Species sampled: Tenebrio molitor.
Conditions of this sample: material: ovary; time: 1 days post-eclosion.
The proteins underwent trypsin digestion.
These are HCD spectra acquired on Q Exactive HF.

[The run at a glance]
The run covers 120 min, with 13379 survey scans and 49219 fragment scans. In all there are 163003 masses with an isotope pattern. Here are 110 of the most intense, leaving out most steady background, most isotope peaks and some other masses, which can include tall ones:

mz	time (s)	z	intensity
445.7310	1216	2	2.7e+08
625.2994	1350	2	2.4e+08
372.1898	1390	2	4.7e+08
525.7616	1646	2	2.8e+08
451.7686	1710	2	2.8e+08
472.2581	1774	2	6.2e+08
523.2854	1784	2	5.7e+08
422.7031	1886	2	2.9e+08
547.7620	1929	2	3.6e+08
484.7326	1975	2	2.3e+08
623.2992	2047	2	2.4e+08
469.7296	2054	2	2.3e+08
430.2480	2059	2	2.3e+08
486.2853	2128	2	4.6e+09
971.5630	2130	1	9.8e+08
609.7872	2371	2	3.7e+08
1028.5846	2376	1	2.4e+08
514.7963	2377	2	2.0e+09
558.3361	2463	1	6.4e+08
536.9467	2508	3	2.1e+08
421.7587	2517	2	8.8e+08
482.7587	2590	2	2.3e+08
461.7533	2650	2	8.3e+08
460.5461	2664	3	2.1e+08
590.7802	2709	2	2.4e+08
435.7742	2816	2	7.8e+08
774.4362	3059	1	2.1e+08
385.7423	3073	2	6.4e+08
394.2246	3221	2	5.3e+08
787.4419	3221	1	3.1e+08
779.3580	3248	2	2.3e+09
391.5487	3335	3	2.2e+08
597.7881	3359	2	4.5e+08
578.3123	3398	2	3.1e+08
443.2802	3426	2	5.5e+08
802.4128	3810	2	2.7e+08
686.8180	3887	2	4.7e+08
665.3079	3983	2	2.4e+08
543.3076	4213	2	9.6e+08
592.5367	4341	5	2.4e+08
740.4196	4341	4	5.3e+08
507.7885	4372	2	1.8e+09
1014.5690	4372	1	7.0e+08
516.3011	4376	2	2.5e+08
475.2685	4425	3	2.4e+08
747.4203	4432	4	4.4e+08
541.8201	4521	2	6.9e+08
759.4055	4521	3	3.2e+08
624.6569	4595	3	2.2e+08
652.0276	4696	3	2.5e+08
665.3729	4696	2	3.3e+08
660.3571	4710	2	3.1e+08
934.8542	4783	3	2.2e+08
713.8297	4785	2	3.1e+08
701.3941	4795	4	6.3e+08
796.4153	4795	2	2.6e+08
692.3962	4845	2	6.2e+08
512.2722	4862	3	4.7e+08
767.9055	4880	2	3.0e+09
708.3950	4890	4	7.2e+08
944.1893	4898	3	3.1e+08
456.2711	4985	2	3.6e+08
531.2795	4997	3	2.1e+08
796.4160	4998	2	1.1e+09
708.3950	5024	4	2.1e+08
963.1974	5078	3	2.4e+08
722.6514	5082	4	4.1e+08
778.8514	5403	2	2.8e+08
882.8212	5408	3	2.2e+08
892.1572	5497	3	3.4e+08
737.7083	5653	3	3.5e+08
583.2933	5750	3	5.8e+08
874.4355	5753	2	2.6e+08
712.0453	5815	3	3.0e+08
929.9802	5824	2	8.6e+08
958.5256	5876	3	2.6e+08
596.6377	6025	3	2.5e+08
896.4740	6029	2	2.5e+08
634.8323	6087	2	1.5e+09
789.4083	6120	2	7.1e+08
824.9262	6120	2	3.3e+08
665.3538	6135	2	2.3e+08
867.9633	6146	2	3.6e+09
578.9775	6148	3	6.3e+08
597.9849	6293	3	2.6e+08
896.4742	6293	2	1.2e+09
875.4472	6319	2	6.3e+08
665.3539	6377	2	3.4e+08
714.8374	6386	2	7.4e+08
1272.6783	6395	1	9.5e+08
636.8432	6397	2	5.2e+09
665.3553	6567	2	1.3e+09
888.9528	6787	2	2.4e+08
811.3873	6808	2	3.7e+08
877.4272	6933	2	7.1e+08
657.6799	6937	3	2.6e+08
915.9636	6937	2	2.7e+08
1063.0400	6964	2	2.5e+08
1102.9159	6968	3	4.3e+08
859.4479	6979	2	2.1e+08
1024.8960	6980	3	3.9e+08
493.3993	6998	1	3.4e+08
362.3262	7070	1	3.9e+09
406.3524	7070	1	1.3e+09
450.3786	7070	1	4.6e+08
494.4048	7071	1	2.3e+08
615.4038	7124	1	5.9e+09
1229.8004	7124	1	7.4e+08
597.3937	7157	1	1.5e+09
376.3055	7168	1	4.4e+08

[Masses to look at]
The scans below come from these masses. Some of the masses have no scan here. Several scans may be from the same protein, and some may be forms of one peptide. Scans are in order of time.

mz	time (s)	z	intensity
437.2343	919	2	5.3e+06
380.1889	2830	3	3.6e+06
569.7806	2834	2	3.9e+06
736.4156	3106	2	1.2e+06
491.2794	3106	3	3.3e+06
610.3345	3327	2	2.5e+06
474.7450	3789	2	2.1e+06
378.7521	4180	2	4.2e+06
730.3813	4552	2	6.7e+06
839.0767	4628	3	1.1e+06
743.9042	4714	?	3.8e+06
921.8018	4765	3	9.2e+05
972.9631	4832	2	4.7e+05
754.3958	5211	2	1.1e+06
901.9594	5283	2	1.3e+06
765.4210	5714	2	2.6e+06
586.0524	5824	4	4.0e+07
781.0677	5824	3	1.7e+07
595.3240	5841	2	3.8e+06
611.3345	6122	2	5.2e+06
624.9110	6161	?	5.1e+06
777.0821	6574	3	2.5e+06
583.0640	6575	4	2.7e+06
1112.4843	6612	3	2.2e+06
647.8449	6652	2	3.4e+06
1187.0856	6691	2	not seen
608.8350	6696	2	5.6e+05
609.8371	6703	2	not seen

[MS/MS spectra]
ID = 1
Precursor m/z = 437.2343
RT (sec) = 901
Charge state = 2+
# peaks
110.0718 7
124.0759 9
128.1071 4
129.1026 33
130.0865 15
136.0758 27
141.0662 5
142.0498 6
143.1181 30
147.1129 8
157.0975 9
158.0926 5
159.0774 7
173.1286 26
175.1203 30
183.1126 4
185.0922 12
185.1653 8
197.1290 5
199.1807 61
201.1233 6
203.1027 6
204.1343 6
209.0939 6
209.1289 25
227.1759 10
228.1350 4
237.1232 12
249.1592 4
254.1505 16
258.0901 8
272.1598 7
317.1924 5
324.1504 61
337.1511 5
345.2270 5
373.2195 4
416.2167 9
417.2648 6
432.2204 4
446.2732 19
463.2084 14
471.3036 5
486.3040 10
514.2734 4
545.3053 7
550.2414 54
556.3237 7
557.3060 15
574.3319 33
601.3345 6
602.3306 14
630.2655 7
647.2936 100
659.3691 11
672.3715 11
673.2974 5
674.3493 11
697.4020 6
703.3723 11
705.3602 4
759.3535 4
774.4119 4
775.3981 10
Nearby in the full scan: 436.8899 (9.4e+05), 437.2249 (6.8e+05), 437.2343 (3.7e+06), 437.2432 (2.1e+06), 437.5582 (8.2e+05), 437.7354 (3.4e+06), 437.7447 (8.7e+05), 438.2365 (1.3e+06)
ID: unassigned

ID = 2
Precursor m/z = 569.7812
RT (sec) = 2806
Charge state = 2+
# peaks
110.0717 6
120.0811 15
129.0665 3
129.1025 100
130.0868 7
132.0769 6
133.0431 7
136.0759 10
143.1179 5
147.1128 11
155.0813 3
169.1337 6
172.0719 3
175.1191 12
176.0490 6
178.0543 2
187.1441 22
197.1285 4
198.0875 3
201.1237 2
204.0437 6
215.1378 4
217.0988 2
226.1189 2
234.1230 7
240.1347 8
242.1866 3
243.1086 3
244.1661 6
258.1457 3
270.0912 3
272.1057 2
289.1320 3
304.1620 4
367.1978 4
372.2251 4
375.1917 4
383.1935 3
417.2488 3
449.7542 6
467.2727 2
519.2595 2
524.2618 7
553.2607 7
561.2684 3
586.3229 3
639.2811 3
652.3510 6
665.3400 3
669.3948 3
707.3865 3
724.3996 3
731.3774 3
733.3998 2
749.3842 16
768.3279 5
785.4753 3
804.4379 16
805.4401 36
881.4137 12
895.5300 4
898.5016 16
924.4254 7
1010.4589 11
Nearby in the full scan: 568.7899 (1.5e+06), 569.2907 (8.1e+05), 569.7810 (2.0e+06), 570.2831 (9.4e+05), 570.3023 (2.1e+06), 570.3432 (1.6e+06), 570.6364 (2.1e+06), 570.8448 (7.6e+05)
ID: KELEDWYR
Reliability: probable
From: Clathrin light chain (GEV33_002306, A0A8J6HTK9)
Fragment ions: Y immonium 136.0759 | y1 175.1191 | b2-H2O 240.1347 | b2 258.1457 | y3 524.2618 | precursor-NH3++ 561.2684 | y4 639.2811 | y5 768.3279 | y6 881.4137 | y7 1010.4589

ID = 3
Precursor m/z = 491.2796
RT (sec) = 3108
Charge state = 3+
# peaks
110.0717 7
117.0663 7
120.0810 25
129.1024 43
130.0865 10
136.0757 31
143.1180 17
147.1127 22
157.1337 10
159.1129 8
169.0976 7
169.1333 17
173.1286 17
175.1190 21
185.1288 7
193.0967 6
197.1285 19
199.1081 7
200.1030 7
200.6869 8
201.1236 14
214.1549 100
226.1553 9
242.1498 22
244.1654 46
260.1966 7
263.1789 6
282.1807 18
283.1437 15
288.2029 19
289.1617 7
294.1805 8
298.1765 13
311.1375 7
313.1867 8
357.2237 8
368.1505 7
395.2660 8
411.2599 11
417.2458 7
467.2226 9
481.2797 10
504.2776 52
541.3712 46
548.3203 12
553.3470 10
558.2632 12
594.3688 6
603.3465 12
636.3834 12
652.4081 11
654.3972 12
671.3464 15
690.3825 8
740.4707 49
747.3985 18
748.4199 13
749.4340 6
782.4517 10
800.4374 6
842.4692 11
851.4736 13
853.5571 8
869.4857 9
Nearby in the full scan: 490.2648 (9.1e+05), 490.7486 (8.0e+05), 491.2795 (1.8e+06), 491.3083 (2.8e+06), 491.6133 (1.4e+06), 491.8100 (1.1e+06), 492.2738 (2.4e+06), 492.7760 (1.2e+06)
ID: SLRPVTAGSVSELR
Reliability: confident
From: Phosphoribosylformylglycinamidine synthase (GEV33_005957, A0A8J6LEV8)
Fragment ions: a2 173.1286 | y1 175.1190 | b2 201.1236 | y2 288.2029 | int. PVT 298.1765 | b3 357.2237 | y3 417.2458 | y4 504.2776 | b5 553.3470 | y5 603.3465 | b6-H2O 636.3834 | b6 654.3972 | y6 690.3825 | y7 747.3985 | b8 782.4517 | b9-H2O 851.4736 | b9 869.4857

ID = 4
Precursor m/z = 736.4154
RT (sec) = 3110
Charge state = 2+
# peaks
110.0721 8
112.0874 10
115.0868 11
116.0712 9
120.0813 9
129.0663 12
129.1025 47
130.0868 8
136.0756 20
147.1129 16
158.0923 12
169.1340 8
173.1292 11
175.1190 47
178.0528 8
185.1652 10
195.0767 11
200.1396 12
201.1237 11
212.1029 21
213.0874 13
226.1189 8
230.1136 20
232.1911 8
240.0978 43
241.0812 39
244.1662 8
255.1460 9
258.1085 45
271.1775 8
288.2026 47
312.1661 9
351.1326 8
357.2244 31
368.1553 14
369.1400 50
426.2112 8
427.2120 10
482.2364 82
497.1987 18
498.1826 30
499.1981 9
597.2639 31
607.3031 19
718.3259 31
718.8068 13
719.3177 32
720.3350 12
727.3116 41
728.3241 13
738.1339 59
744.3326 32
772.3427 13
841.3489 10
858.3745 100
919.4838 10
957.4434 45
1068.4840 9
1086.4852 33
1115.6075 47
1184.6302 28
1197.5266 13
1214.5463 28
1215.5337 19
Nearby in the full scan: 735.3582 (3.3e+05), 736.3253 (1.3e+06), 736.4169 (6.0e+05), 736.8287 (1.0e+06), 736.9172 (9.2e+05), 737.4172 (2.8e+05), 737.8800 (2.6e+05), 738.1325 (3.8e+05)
The same neutral mass as scan 3, at another charge and at about the same time. Shared peaks include scan 3's b2, b3, y1 and y2.
ID: SLRPVTAGSVSELR
Reliability: probable
From: Phosphoribosylformylglycinamidine synthase (GEV33_005957, A0A8J6LEV8)
Fragment ions: R-NH3 immonium 112.0874 | y1-NH3 158.0923 | a2 173.1292 | y1 175.1190 | b2 201.1237 | y2-NH3 271.1775 | y2 288.2026 | b3 357.2244 | y9 919.4838 | y11 1115.6075 | b12 1184.6302
Probably co-isolated: QEQEVNFDGSYR, charge 2, m/z 736.33; its peaks: b2 258.1085 | y4 482.2364 | y5 597.2639 | b6 728.3241 | y6 744.3326 | y7 858.3745 | y8 957.4434 | y9 1086.4852 | y10 1214.5463

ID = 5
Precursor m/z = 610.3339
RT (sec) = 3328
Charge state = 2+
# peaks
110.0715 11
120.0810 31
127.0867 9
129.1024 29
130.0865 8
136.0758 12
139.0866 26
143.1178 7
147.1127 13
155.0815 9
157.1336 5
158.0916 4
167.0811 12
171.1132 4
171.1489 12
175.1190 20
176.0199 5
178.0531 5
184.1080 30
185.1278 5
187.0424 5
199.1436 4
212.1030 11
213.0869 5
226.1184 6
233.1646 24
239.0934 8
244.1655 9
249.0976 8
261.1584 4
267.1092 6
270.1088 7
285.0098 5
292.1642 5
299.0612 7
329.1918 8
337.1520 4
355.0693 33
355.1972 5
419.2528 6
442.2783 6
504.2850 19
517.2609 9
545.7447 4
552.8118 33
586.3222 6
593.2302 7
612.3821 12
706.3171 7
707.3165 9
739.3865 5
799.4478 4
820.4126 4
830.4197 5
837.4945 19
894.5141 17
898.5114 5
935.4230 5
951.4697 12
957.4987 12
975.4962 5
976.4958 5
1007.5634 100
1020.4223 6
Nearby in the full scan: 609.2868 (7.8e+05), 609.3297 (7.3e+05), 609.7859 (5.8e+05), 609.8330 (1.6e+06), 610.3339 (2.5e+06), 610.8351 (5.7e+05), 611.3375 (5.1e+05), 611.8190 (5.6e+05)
ID: FLGNTVVDQPK selected as M+2
Reliability: likely
From: Presequence protease, mitochondrial (GEV33_012038, A0A8J6HBK5), if the peptide is right
Fragment ions: F immonium 120.0810 | y1-H2O 129.1024 | y1-NH3 130.0865 | y1 147.1127 | a2 233.1646 | y2 244.1655 | b2 261.1584 | y3-NH3 355.1972 | y5 586.3222 | y9 957.4987

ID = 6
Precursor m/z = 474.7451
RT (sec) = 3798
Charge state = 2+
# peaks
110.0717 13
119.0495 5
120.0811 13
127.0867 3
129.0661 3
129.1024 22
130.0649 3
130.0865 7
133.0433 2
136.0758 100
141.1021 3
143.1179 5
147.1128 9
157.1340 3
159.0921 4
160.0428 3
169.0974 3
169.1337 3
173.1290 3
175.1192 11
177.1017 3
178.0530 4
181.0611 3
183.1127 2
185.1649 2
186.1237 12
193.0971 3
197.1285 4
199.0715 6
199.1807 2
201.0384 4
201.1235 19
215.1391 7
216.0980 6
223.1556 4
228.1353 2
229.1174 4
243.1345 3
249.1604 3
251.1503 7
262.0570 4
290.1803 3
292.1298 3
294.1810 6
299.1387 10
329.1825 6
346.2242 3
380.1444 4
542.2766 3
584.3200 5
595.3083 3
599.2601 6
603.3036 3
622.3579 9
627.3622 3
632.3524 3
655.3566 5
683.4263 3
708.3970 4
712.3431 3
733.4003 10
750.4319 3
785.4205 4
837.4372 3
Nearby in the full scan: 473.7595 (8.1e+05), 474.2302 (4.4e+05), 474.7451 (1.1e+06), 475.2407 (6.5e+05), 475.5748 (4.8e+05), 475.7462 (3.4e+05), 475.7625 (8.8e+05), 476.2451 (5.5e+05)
ID: YYTNLFK
Reliability: possible
From: Phosphoribosylformylglycinamidine synthase (GEV33_005957, A0A8J6LEV8), if the peptide is right
Fragment ions: F immonium 120.0811 | y1-H2O 129.1024 | y1-NH3 130.0865 | Y immonium 136.0758 | y1 147.1128 | y2 294.1810 | a2 299.1387 | int. TNL 329.1825 | y5 622.3579 | y6 785.4205

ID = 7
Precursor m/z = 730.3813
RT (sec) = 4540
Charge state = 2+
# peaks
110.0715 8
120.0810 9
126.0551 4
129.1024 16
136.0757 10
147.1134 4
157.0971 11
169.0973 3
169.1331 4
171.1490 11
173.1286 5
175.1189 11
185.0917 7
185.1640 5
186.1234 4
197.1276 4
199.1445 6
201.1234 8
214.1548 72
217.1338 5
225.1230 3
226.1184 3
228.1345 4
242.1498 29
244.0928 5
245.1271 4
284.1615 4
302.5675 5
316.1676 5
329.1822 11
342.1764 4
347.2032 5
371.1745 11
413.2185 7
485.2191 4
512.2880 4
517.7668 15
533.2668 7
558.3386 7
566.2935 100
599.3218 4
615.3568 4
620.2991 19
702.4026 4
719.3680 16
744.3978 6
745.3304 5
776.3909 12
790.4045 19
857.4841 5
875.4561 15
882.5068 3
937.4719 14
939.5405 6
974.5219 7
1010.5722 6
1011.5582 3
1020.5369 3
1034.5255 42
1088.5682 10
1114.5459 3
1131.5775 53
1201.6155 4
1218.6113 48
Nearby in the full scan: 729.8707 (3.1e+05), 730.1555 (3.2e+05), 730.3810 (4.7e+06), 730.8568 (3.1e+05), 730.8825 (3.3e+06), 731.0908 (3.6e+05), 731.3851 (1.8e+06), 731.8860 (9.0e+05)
ID: C[Carbamidomethyl]PINVVGEVTGTGR selected as M+1
Reliability: possible
From: Phosphoribosylformylglycinamidine synthase (GEV33_005957, A0A8J6LEV8), if the peptide is right
Fragment ions: y1 175.1189 | b3 371.1745 | b4 485.2191 | y7 719.3680 | y8 776.3909 | y9 875.4561 | y10 974.5219 | y11 1088.5682

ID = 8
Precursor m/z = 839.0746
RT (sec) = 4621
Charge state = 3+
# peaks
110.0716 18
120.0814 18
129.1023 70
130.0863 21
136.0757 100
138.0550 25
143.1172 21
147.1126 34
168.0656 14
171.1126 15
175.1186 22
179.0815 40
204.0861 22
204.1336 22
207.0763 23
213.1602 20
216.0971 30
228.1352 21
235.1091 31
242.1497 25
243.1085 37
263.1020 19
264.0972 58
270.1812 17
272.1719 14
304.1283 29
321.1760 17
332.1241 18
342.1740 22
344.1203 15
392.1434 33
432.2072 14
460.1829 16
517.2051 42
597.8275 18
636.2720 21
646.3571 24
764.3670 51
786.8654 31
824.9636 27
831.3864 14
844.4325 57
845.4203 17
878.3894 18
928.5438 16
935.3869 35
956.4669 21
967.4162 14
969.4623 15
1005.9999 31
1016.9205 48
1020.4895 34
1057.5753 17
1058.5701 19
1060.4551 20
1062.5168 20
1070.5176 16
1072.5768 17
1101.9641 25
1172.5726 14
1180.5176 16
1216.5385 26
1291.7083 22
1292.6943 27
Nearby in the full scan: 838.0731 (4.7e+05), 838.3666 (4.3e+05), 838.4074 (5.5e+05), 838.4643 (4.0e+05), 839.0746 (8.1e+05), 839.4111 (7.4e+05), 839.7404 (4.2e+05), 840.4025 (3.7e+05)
ID: DFEIVGNRGELSQTSSSDLHAPR
Reliability: likely
From: Uncharacterized protein (GEV33_013977, A0A8J6H670), if the peptide is right
Fragment ions: H immonium 110.0716 | F immonium 120.0814 | y1 175.1186 | a2 235.1091 | b2 263.1020 | y2 272.1719 | b3 392.1434 | y14++ 764.3670 | y18++ 956.4669 | y9 969.4623 | y19++ 1005.9999 | y10 1070.5176

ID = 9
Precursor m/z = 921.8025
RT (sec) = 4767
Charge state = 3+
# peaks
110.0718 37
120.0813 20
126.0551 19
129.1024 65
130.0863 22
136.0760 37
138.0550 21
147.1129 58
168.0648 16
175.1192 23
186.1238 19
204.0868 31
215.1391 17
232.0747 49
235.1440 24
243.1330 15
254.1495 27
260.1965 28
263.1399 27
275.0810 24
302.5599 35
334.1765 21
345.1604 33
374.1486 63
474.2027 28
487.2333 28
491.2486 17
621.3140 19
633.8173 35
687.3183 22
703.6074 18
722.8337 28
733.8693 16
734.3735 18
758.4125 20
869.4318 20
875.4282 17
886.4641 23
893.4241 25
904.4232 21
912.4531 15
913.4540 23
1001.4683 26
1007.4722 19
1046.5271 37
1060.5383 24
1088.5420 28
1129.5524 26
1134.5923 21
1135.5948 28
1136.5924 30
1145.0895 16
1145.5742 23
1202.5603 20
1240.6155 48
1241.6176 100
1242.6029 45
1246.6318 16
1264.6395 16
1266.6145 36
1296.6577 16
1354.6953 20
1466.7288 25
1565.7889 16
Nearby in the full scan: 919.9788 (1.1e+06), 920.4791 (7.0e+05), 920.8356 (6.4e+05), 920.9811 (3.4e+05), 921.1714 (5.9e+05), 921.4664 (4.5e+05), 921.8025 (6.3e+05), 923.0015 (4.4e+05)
ID: AC[Carbamidomethyl]LELGKDNPVVSIHDQGAGGNGNVLK selected as M+1
Reliability: confident
From: Phosphoribosylformylglycinamidine synthase (GEV33_005957, A0A8J6LEV8)
Fragment ions: H immonium 110.0718 | y1-H2O 129.1024 | y1-NH3 130.0863 | y1 147.1129 | b2 232.0747 | y2 260.1965 | b3 345.1604 | b4 474.2027 | y13++ 633.8173 | y15++ 733.8693 | y15++ isotope 734.3735 | y8 758.4125 | b8-H2O 869.4318 | y10 886.4641 | b9 1001.4683 | y22++ 1088.5420 | y12 1129.5524 | y23-NH3++ 1136.5924 | y23++ 1145.0895 | b24++ 1202.5603 | y13 1266.6145 | b12 1296.6577 | y15 1466.7288 | y16 1565.7889

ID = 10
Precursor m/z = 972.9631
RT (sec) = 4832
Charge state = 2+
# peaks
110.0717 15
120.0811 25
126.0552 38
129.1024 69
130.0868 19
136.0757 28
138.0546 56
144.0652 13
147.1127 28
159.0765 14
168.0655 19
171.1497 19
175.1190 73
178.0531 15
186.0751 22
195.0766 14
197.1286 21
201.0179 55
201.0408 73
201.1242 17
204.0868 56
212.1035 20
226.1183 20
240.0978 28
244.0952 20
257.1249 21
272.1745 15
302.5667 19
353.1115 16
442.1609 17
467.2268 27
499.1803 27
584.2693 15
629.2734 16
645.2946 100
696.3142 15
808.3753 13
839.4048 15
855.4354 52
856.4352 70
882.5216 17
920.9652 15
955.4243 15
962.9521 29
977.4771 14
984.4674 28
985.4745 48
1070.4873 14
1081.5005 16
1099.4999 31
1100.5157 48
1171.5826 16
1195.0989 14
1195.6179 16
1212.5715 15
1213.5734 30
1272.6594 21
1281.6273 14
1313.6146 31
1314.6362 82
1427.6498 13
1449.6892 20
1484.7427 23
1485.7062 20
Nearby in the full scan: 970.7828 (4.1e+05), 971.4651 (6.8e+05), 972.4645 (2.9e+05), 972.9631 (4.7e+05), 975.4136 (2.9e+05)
ID: QDSGAGITIDEPLPGSNDR selected as M+3
Reliability: probable
From: K Homology domain-containing protein (GEV33_003439, A0A8J6HRJ6)
Fragment ions: y1 175.1190 | b2 244.0952 | b5-NH3 442.1609 | b6-NH3 499.1803 | y6 645.2946 | y8 855.4354 | y8 isotope 856.4352 | precursor-NH3++ 962.9521 | y9 984.4674 | y9 isotope 985.4745 | y10-H2O 1081.5005 | y10 1099.4999 | y11 1212.5715 | y11 isotope 1213.5734 | y12 1313.6146

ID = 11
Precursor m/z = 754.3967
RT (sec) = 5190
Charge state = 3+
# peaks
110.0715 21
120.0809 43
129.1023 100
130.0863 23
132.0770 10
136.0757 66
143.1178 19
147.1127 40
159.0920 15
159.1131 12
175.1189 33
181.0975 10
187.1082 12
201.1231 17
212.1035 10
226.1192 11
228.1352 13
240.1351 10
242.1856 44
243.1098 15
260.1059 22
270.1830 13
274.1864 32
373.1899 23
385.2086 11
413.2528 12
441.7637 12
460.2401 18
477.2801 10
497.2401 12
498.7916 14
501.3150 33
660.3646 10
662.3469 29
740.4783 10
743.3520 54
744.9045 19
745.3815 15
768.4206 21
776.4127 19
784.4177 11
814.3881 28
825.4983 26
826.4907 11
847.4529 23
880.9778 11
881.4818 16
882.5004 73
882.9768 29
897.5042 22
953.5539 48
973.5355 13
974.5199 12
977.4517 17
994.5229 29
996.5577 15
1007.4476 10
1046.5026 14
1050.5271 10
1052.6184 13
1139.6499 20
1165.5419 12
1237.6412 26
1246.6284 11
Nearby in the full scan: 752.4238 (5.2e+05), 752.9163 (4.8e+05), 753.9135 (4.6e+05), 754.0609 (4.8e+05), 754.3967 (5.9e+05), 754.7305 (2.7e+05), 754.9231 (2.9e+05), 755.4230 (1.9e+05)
ID: ETVKAPGTLVVSTYAPC[Carbamidomethyl]PDVR selected as M+1
Reliability: probable
From: Phosphoribosylformylglycinamidine synthase (GEV33_005957, A0A8J6LEV8)
Fragment ions: Y immonium 136.0757 | y1 175.1189 | int. APG 226.1192 | y2 274.1864 | b10++ 498.7916 | y6 743.3520 | b8 784.4177 | y7 814.3881 | b9 897.5042 | y8 977.4517 | b10 996.5577 | y10 1165.5419

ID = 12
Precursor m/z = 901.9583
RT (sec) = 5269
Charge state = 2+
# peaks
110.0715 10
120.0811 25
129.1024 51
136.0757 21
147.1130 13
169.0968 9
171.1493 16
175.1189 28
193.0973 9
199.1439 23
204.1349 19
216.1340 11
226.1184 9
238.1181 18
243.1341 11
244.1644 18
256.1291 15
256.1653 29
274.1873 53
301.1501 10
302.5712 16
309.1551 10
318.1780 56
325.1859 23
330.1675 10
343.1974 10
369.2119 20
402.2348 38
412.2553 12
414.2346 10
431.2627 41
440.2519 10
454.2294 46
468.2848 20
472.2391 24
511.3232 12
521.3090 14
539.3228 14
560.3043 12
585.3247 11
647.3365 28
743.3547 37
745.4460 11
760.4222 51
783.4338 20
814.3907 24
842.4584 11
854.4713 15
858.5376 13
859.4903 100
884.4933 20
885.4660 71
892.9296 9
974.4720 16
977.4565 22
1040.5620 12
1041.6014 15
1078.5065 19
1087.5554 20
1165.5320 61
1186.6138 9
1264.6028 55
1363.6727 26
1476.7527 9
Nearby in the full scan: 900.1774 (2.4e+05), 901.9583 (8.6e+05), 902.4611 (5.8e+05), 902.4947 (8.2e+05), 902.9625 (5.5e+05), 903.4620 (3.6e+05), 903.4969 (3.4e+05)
ID: APGTLVVSTYAPC[Carbamidomethyl]PDVR
Reliability: confident
From: Phosphoribosylformylglycinamidine synthase (GEV33_005957, A0A8J6LEV8)
Fragment ions: Y immonium 136.0757 | b2 169.0968 | y1 175.1189 | b3 226.1184 | int. PGT-H2O 238.1181 | int. PGT 256.1291 | y2 274.1873 | b4-H2O 309.1551 | int. PGTL 369.2119 | a5 412.2553 | b5 440.2519 | int. PGTLV 468.2848 | a6 511.3232 | b6-H2O 521.3090 | b6 539.3228 | y6 743.3547 | y7 814.3907 | y8 977.4565 | y9 1078.5065 | y10 1165.5320 | y11 1264.6028 | y12 1363.6727 | y13 1476.7527

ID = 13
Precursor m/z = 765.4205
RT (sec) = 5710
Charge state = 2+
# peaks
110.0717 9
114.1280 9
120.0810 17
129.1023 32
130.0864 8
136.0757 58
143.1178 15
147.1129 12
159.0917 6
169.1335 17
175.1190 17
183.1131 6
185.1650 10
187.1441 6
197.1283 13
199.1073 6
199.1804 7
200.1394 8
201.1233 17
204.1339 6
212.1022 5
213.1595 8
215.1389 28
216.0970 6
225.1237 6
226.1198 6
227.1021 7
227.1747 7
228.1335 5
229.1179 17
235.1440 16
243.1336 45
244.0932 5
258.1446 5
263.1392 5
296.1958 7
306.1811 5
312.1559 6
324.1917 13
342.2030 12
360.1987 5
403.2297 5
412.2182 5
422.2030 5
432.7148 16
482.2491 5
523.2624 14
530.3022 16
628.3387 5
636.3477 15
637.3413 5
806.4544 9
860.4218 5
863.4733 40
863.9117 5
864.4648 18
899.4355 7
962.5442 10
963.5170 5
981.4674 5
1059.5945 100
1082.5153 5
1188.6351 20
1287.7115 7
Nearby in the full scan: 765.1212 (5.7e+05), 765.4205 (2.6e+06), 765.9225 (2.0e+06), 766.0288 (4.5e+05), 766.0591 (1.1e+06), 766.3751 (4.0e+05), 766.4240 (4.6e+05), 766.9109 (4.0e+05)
ID: ELVEPVGGIIYANR
Reliability: confident
From: Phosphoribosylformylglycinamidine synthase (GEV33_005957, A0A8J6LEV8)
Fragment ions: Y immonium 136.0757 | int. PV-CO 169.1335 | y1 175.1190 | int. LV-CO 185.1650 | int. PV 197.1283 | int. EP-CO 199.1073 | int. II-CO 199.1804 | int. VE-CO 201.1233 | int. LV 213.1595 | a2 215.1389 | b2-H2O 225.1237 | int. EP 227.1021 | int. II 227.1747 | int. GGI 228.1335 | int. VE 229.1179 | b2 243.1336 | b3-H2O 324.1917 | b3 342.2030 | y3 360.1987 | y4 523.2624 | y10++ 530.3022 | y5 636.3477 | y7 806.4544 | y8 863.4733 | y9 962.5442 | y10 1059.5945 | y11 1188.6351 | y12 1287.7115

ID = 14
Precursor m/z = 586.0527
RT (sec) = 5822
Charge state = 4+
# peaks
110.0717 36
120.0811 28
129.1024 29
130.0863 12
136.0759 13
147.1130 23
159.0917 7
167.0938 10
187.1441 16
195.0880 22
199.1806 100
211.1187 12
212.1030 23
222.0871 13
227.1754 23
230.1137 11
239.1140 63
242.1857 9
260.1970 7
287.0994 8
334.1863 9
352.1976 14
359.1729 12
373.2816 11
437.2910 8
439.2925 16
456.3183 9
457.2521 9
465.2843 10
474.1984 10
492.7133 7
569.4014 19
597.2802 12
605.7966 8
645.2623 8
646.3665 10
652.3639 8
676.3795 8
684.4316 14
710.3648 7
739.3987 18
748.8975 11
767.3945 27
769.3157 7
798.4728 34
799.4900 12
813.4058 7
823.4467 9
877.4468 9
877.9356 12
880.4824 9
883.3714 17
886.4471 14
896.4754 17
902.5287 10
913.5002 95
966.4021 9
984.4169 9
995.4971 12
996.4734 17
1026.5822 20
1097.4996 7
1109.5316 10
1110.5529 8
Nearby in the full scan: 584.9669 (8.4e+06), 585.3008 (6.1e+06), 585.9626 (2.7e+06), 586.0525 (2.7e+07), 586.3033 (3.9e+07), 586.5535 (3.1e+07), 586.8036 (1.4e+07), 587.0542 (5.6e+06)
ID: no peptide assigned

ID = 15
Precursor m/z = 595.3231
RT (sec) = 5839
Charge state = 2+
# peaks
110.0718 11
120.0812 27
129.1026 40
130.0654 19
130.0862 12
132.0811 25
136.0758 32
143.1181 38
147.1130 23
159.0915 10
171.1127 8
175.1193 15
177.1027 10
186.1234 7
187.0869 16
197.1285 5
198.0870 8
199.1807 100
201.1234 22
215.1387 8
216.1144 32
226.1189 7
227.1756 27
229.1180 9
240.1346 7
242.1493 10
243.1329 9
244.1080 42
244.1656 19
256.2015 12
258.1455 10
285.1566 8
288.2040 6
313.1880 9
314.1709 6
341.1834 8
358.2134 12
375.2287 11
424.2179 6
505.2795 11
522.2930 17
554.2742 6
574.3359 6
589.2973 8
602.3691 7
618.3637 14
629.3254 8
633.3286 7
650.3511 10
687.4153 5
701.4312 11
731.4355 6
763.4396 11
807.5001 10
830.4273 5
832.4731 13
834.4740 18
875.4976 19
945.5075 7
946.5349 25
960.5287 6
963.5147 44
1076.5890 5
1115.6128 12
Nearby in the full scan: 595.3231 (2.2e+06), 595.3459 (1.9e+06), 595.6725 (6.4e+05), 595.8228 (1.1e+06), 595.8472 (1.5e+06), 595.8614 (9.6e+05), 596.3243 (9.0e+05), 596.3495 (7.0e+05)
ID: GWAGSILFNPK
Reliability: confident
From: Phosphoribosylformylglycinamidine synthase (GEV33_005957, A0A8J6LEV8)
Fragment ions: F immonium 120.0812 | y1-H2O 129.1026 | y1-NH3 130.0862 | y1 147.1130 | W immonium 159.0915 | a2 216.1144 | int. GSI-H2O 240.1346 | b2 244.1080 | y2 244.1656 | int. GSI 258.1455 | y3-NH3 341.1834 | y4 505.2795 | b6-H2O 554.2742 | y5 618.3637 | y8 875.4976 | y9 946.5349

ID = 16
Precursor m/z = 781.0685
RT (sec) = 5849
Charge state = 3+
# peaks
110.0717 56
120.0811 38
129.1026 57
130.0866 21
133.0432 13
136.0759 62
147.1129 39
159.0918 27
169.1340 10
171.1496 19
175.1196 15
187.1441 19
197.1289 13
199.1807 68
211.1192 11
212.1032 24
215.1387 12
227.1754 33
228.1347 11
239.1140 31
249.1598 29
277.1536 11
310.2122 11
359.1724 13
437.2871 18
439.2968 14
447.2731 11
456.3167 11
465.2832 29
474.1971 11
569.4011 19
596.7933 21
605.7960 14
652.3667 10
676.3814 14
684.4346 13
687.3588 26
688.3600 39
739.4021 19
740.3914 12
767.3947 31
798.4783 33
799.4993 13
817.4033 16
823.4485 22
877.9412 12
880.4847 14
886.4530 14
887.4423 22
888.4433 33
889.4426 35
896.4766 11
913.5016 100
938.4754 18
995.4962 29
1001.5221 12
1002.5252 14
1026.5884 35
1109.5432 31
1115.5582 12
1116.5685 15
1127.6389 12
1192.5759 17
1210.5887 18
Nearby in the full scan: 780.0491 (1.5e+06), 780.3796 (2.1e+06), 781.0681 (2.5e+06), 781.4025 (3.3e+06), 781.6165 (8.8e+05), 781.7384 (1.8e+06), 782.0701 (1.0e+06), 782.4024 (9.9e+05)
ID: KIRQDSGAGITIDEPLPGSNDR selected as M+2
Reliability: possible
Alternative assignments: KIRQDSGAGITIDEPLPGSN[Deamidated]DR selected as M+1, unlikely
From: K Homology domain-containing protein (GEV33_003439, A0A8J6HRJ6), if the peptide is right
Fragment ions for the leading candidate: y1 175.1196 | b9-NH3 896.4766 | b9 913.5016 | b10 1026.5884 | b11 1127.6389

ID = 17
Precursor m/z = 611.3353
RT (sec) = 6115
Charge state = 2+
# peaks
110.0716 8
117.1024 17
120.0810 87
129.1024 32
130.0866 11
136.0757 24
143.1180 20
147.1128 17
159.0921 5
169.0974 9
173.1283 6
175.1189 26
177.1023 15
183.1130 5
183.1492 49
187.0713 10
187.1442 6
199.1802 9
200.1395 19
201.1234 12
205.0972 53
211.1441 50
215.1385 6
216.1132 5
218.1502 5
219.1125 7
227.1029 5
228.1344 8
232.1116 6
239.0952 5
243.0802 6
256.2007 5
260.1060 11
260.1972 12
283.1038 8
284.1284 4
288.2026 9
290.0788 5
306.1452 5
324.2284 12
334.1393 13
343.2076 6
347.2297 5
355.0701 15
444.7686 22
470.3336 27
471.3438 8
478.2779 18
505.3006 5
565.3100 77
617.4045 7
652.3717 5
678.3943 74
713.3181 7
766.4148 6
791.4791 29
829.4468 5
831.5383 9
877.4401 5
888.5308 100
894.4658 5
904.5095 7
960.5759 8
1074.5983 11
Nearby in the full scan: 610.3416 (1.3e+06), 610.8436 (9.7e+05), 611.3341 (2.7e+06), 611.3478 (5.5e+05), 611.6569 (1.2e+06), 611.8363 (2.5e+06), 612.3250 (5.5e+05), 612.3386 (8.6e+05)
ID: FGEPLISGFVR
Reliability: confident
From: Phosphoribosylformylglycinamidine synthase (GEV33_005957, A0A8J6LEV8)
Fragment ions: F immonium 120.0810 | int. IS-CO 173.1283 | y1 175.1189 | a2 177.1023 | int. IS-H2O 183.1130 | int. PL-CO 183.1492 | int. GE 187.0713 | int. IS 201.1234 | b2 205.0972 | int. PL 211.1441 | int. EP 227.1029 | a3 306.1452 | int. PLI 324.2284 | b3 334.1393 | y8++ 444.7686 | y4 478.2779 | y5 565.3100 | y6 678.3943 | y7 791.4791 | y8 888.5308 | y10 1074.5983
Probably co-isolated: VC[Carbamidomethyl]ETLFPILK, charge 2, m/z 610.34; its peaks: y1 147.1128 | b2 260.1060 | y2 260.1972 | y4 470.3336 | y5 617.4045 | y7 831.5383 | y8 960.5759

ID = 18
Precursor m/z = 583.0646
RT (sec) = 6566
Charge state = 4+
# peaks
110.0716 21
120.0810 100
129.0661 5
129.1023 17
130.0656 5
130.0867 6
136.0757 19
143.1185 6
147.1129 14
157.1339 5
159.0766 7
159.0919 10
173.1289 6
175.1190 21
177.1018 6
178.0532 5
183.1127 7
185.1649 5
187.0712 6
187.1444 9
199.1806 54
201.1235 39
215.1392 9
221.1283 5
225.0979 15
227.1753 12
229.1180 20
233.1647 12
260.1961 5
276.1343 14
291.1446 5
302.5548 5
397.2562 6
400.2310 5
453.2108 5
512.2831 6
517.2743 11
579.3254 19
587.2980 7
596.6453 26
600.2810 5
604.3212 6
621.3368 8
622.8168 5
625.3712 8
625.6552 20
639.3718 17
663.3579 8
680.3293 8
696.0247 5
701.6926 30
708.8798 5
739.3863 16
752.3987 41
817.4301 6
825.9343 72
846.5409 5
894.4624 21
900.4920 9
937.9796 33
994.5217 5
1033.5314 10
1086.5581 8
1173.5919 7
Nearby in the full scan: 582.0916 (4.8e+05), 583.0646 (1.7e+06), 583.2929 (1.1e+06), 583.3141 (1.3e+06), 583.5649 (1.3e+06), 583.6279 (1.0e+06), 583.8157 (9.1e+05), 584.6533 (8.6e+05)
ID: LLDISHFSNIRPELDQYLR
Reliability: confident
From: Presequence protease, mitochondrial (GEV33_012038, A0A8J6HBK5)
Fragment ions: H immonium 110.0716 | F immonium 120.0810 | Y immonium 136.0757 | int. IS-CO 173.1289 | y1 175.1190 | int. IS-H2O 183.1127 | a2 199.1806 | int. IS 201.1235 | int. SH 225.0979 | b2 227.1753 | int. LD 229.1180 | int. DISH 453.2108 | y8++ 517.2743 | y4 579.3254 | y14+++ 596.6453 | y15+++ 625.6552 | y17+++ 701.6926 | y11++ 708.8798 | y18+++ 739.3863 | y12++ 752.3987 | y13++ 825.9343 | y14++ 894.4624 | y15++ 937.9796 | y16++ 994.5217 | y8 1033.5314
Probably co-isolated: AGFIDASGEFQLDHIK, charge 3, m/z 583.29; its peaks: b2 129.0661 | y1 147.1129 | y2 260.1961 | b3 276.1343 | y3 397.2562 | y4 512.2831 | y5 625.3712 | y7 900.4920 | y9 1086.5581 | y10 1173.5919

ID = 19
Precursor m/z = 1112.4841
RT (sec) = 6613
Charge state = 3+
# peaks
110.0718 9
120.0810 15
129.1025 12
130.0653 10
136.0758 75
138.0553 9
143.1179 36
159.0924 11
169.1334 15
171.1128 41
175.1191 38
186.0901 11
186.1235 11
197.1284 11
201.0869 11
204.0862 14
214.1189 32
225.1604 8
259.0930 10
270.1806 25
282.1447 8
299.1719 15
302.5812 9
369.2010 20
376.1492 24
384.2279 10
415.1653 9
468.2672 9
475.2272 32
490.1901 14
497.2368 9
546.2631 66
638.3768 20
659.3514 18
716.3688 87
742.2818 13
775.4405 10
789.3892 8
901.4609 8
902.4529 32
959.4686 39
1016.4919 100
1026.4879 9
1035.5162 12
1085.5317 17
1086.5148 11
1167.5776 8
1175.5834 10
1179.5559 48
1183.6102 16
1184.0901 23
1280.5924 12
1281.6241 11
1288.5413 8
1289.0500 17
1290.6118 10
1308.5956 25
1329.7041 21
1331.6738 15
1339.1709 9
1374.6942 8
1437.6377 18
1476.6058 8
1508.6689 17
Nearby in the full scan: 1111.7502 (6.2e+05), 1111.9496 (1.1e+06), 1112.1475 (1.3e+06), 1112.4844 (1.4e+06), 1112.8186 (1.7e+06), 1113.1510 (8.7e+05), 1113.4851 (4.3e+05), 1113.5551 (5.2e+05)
ID: GIVNPYDPHNYDDYYAEEYGGWGIAGNER selected as M+1
Reliability: probable
From: K Homology domain-containing protein (GEV33_003439, A0A8J6HRJ6)
Fragment ions: H immonium 110.0718 | Y immonium 136.0758 | a2 143.1179 | W immonium 159.0924 | b2 171.1128 | y1 175.1191 | int. VN-CO 186.1235 | int. AE 201.0869 | int. VN 214.1189 | int. EE 259.0930 | b3 270.1806 | int. GIAG 299.1719 | int. PYD 376.1492 | b4 384.2279 | y4 475.2272 | int. NPYD 490.1901 | y5 546.2631 | y6 659.3514 | y7 716.3688 | int. PHNYDD 742.2818 | y8 902.4529 | y9 959.4686 | y10 1016.4919 | y11 1179.5559 | y22++ 1288.5413 | y22++ isotope 1289.0500 | y12 1308.5956 | y13 1437.6377 | y14 1508.6689

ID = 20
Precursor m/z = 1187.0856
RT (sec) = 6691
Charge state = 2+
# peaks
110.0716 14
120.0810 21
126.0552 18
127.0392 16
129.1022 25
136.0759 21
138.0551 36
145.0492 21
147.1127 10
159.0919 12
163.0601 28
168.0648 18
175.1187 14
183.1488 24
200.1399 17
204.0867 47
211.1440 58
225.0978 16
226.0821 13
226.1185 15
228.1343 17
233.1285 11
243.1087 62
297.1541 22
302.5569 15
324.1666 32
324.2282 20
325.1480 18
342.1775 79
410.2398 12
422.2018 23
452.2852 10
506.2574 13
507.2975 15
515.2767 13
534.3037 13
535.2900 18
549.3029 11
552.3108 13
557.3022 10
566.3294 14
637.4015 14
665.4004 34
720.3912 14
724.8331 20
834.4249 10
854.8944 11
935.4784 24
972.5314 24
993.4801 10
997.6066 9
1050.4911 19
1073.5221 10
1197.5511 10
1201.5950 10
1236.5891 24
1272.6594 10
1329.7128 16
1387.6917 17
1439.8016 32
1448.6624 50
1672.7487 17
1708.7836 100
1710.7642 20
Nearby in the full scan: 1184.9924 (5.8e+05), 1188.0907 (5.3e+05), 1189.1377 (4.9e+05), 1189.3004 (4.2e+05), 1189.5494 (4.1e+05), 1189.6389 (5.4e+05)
ID: QNVPLIPYPDWDTNTLGGSGTK
Reliability: confident
From: Uncharacterized protein (GEV33_013977, A0A8J6H670)
Fragment ions: y1-H2O 129.1022 | Y immonium 136.0759 | y1 147.1127 | W immonium 159.0919 | int. PL-CO 183.1488 | int. PL 211.1440 | b2-H2O 225.0978 | b2-NH3 226.0821 | int. LGG 228.1343 | b2 243.1087 | b3-H2O 324.1666 | int. PLI 324.2282 | b3-NH3 325.1480 | b3 342.1775 | b4-NH3 422.2018 | y6 506.2574 | b5-H2O 534.3037 | b5-NH3 535.2900 | b5 552.3108 | a6 637.4015 | b6 665.4004 | y8 720.3912 | y14++ 724.8331 | y9 834.4249 | y16++ 854.8944 | y10 935.4784 | y12 1236.5891 | y14 1448.6624 | y16 1708.7836

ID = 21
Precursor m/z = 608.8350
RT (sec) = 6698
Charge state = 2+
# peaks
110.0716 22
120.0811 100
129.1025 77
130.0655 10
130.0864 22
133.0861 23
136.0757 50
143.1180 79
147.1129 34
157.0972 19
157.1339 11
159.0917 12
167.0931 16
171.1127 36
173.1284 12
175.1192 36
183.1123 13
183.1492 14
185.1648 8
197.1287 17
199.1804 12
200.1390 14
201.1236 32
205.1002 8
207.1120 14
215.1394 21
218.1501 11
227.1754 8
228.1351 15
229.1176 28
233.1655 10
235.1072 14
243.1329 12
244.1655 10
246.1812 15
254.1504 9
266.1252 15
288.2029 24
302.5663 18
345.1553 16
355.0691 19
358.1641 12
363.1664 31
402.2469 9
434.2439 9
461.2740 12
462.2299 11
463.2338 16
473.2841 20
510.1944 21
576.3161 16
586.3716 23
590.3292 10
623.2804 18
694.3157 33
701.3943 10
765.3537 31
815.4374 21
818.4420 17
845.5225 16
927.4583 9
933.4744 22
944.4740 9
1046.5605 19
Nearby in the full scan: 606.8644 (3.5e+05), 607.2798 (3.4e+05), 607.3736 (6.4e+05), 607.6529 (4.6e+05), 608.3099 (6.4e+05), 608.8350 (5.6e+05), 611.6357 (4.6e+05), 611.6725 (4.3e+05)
ID: AVLDEILNMAK
Reliability: confident
From: Presequence protease, mitochondrial (GEV33_012038, A0A8J6HBK5)
Fragment ions: y1-H2O 129.1025 | y1-NH3 130.0864 | a2 143.1180 | y1 147.1129 | b2 171.1127 | y2-H2O 200.1390 | y2-NH3 201.1236 | y2 218.1501 | int. LDE 358.1641 | y4 463.2338 | y5 576.3161 | y7 818.4420 | y8 933.4744 | y9 1046.5605

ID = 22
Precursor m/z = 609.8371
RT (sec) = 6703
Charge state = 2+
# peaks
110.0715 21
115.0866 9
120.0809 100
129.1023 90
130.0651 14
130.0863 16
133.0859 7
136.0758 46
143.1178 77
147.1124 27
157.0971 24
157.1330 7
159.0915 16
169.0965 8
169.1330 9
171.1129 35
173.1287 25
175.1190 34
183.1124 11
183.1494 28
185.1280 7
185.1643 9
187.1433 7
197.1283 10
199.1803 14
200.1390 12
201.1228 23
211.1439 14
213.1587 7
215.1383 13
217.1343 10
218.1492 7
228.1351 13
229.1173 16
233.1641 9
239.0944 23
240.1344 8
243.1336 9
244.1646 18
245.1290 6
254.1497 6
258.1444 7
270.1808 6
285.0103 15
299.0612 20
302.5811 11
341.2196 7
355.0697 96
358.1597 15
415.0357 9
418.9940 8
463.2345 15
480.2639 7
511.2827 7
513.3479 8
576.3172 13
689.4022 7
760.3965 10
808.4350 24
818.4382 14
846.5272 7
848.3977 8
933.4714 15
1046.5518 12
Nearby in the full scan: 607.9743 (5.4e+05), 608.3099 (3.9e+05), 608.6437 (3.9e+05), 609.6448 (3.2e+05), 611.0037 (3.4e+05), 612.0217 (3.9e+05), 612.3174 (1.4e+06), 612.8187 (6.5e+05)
ID: AVLDEILNMAK selected as M+2
Reliability: confident
From: Presequence protease, mitochondrial (GEV33_012038, A0A8J6HBK5)
Fragment ions: y1-H2O 129.1023 | y1-NH3 130.0863 | a2 143.1178 | y1 147.1124 | b2 171.1129 | y2-H2O 200.1390 | y2-NH3 201.1228 | y2 218.1492 | int. ILN 341.2196 | int. LDE 358.1597 | y4 463.2345 | y5 576.3172 | y6 689.4022 | y7 818.4382 | y8 933.4714 | y9 1046.5518

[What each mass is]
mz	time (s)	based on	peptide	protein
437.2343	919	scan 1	unknown	-
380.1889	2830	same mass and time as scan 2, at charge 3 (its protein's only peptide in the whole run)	KELEDWYR	Clathrin light chain (A0A8J6HTK9) (rests on one peptide)
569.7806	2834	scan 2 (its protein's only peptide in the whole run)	KELEDWYR	Clathrin light chain (A0A8J6HTK9) (rests on one peptide)
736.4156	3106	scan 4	SLRPVTAGSVSELR	Phosphoribosylformylglycinamidine synthase (A0A8J6LEV8)
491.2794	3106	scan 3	SLRPVTAGSVSELR	Phosphoribosylformylglycinamidine synthase (A0A8J6LEV8)
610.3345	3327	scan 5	FLGNTVVDQPK selected as M+2 (uncertain)	Presequence protease, mitochondrial (A0A8J6HBK5), if the peptide is right
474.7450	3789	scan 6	YYTNLFK (uncertain)	Phosphoribosylformylglycinamidine synthase (A0A8J6LEV8), if the peptide is right
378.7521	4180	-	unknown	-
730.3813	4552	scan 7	C[Carbamidomethyl]PINVVGEVTGTGR selected as M+1 (uncertain)	Phosphoribosylformylglycinamidine synthase (A0A8J6LEV8), if the peptide is right
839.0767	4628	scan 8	DFEIVGNRGELSQTSSSDLHAPR (uncertain)	Uncharacterized protein (A0A8J6H670), if the peptide is right
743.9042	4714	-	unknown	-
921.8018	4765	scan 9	AC[Carbamidomethyl]LELGKDNPVVSIHDQGAGGNGNVLK selected as M+1	Phosphoribosylformylglycinamidine synthase (A0A8J6LEV8)
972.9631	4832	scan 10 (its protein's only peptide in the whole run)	QDSGAGITIDEPLPGSNDR selected as M+3	K Homology domain-containing protein (A0A8J6HRJ6) (rests on one peptide)
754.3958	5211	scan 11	ETVKAPGTLVVSTYAPC[Carbamidomethyl]PDVR selected as M+1	Phosphoribosylformylglycinamidine synthase (A0A8J6LEV8)
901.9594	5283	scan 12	APGTLVVSTYAPC[Carbamidomethyl]PDVR	Phosphoribosylformylglycinamidine synthase (A0A8J6LEV8)
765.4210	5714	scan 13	ELVEPVGGIIYANR	Phosphoribosylformylglycinamidine synthase (A0A8J6LEV8)
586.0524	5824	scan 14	unknown	-
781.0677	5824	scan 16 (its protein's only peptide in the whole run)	KIRQDSGAGITIDEPLPGSNDR selected as M+2 (uncertain)	K Homology domain-containing protein (A0A8J6HRJ6), if the peptide is right (rests on one peptide)
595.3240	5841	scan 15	GWAGSILFNPK	Phosphoribosylformylglycinamidine synthase (A0A8J6LEV8)
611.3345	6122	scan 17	FGEPLISGFVR	Phosphoribosylformylglycinamidine synthase (A0A8J6LEV8)
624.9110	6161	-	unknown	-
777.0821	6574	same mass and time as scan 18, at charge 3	LLDISHFSNIRPELDQYLR	Presequence protease, mitochondrial (A0A8J6HBK5)
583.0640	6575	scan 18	LLDISHFSNIRPELDQYLR	Presequence protease, mitochondrial (A0A8J6HBK5)
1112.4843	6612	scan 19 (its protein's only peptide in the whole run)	GIVNPYDPHNYDDYYAEEYGGWGIAGNER selected as M+1	K Homology domain-containing protein (A0A8J6HRJ6) (rests on one peptide)
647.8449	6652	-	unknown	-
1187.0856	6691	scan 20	QNVPLIPYPDWDTNTLGGSGTK	Uncharacterized protein (A0A8J6H670)
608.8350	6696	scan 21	AVLDEILNMAK	Presequence protease, mitochondrial (A0A8J6HBK5)
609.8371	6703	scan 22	AVLDEILNMAK selected as M+2	Presequence protease, mitochondrial (A0A8J6HBK5)

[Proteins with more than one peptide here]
- Scans 3, 4, 9, 11, 12, 13, 15 and 17: 7 peptides of Phosphoribosylformylglycinamidine synthase (GEV33_005957, A0A8J6LEV8). These scans cover residues 1099-1112, 1212-1222, 1317-1357, 1617-1637 and 1929-1939 of its 2236 residues. Scans 6 and 7 may belong here too.
- Scans 10 and 19: 2 peptides of K Homology domain-containing protein (GEV33_003439, A0A8J6HRJ6). These scans cover residues 1057-1085 and 1249-1267 of its 1288 residues. Scan 16 may belong here too.
- Scans 18, 21 and 22: 2 peptides of Presequence protease, mitochondrial (GEV33_012038, A0A8J6HBK5). These scans cover residues 239-257 and 1308-1318 of its 1873 residues. Scan 5 may belong here too.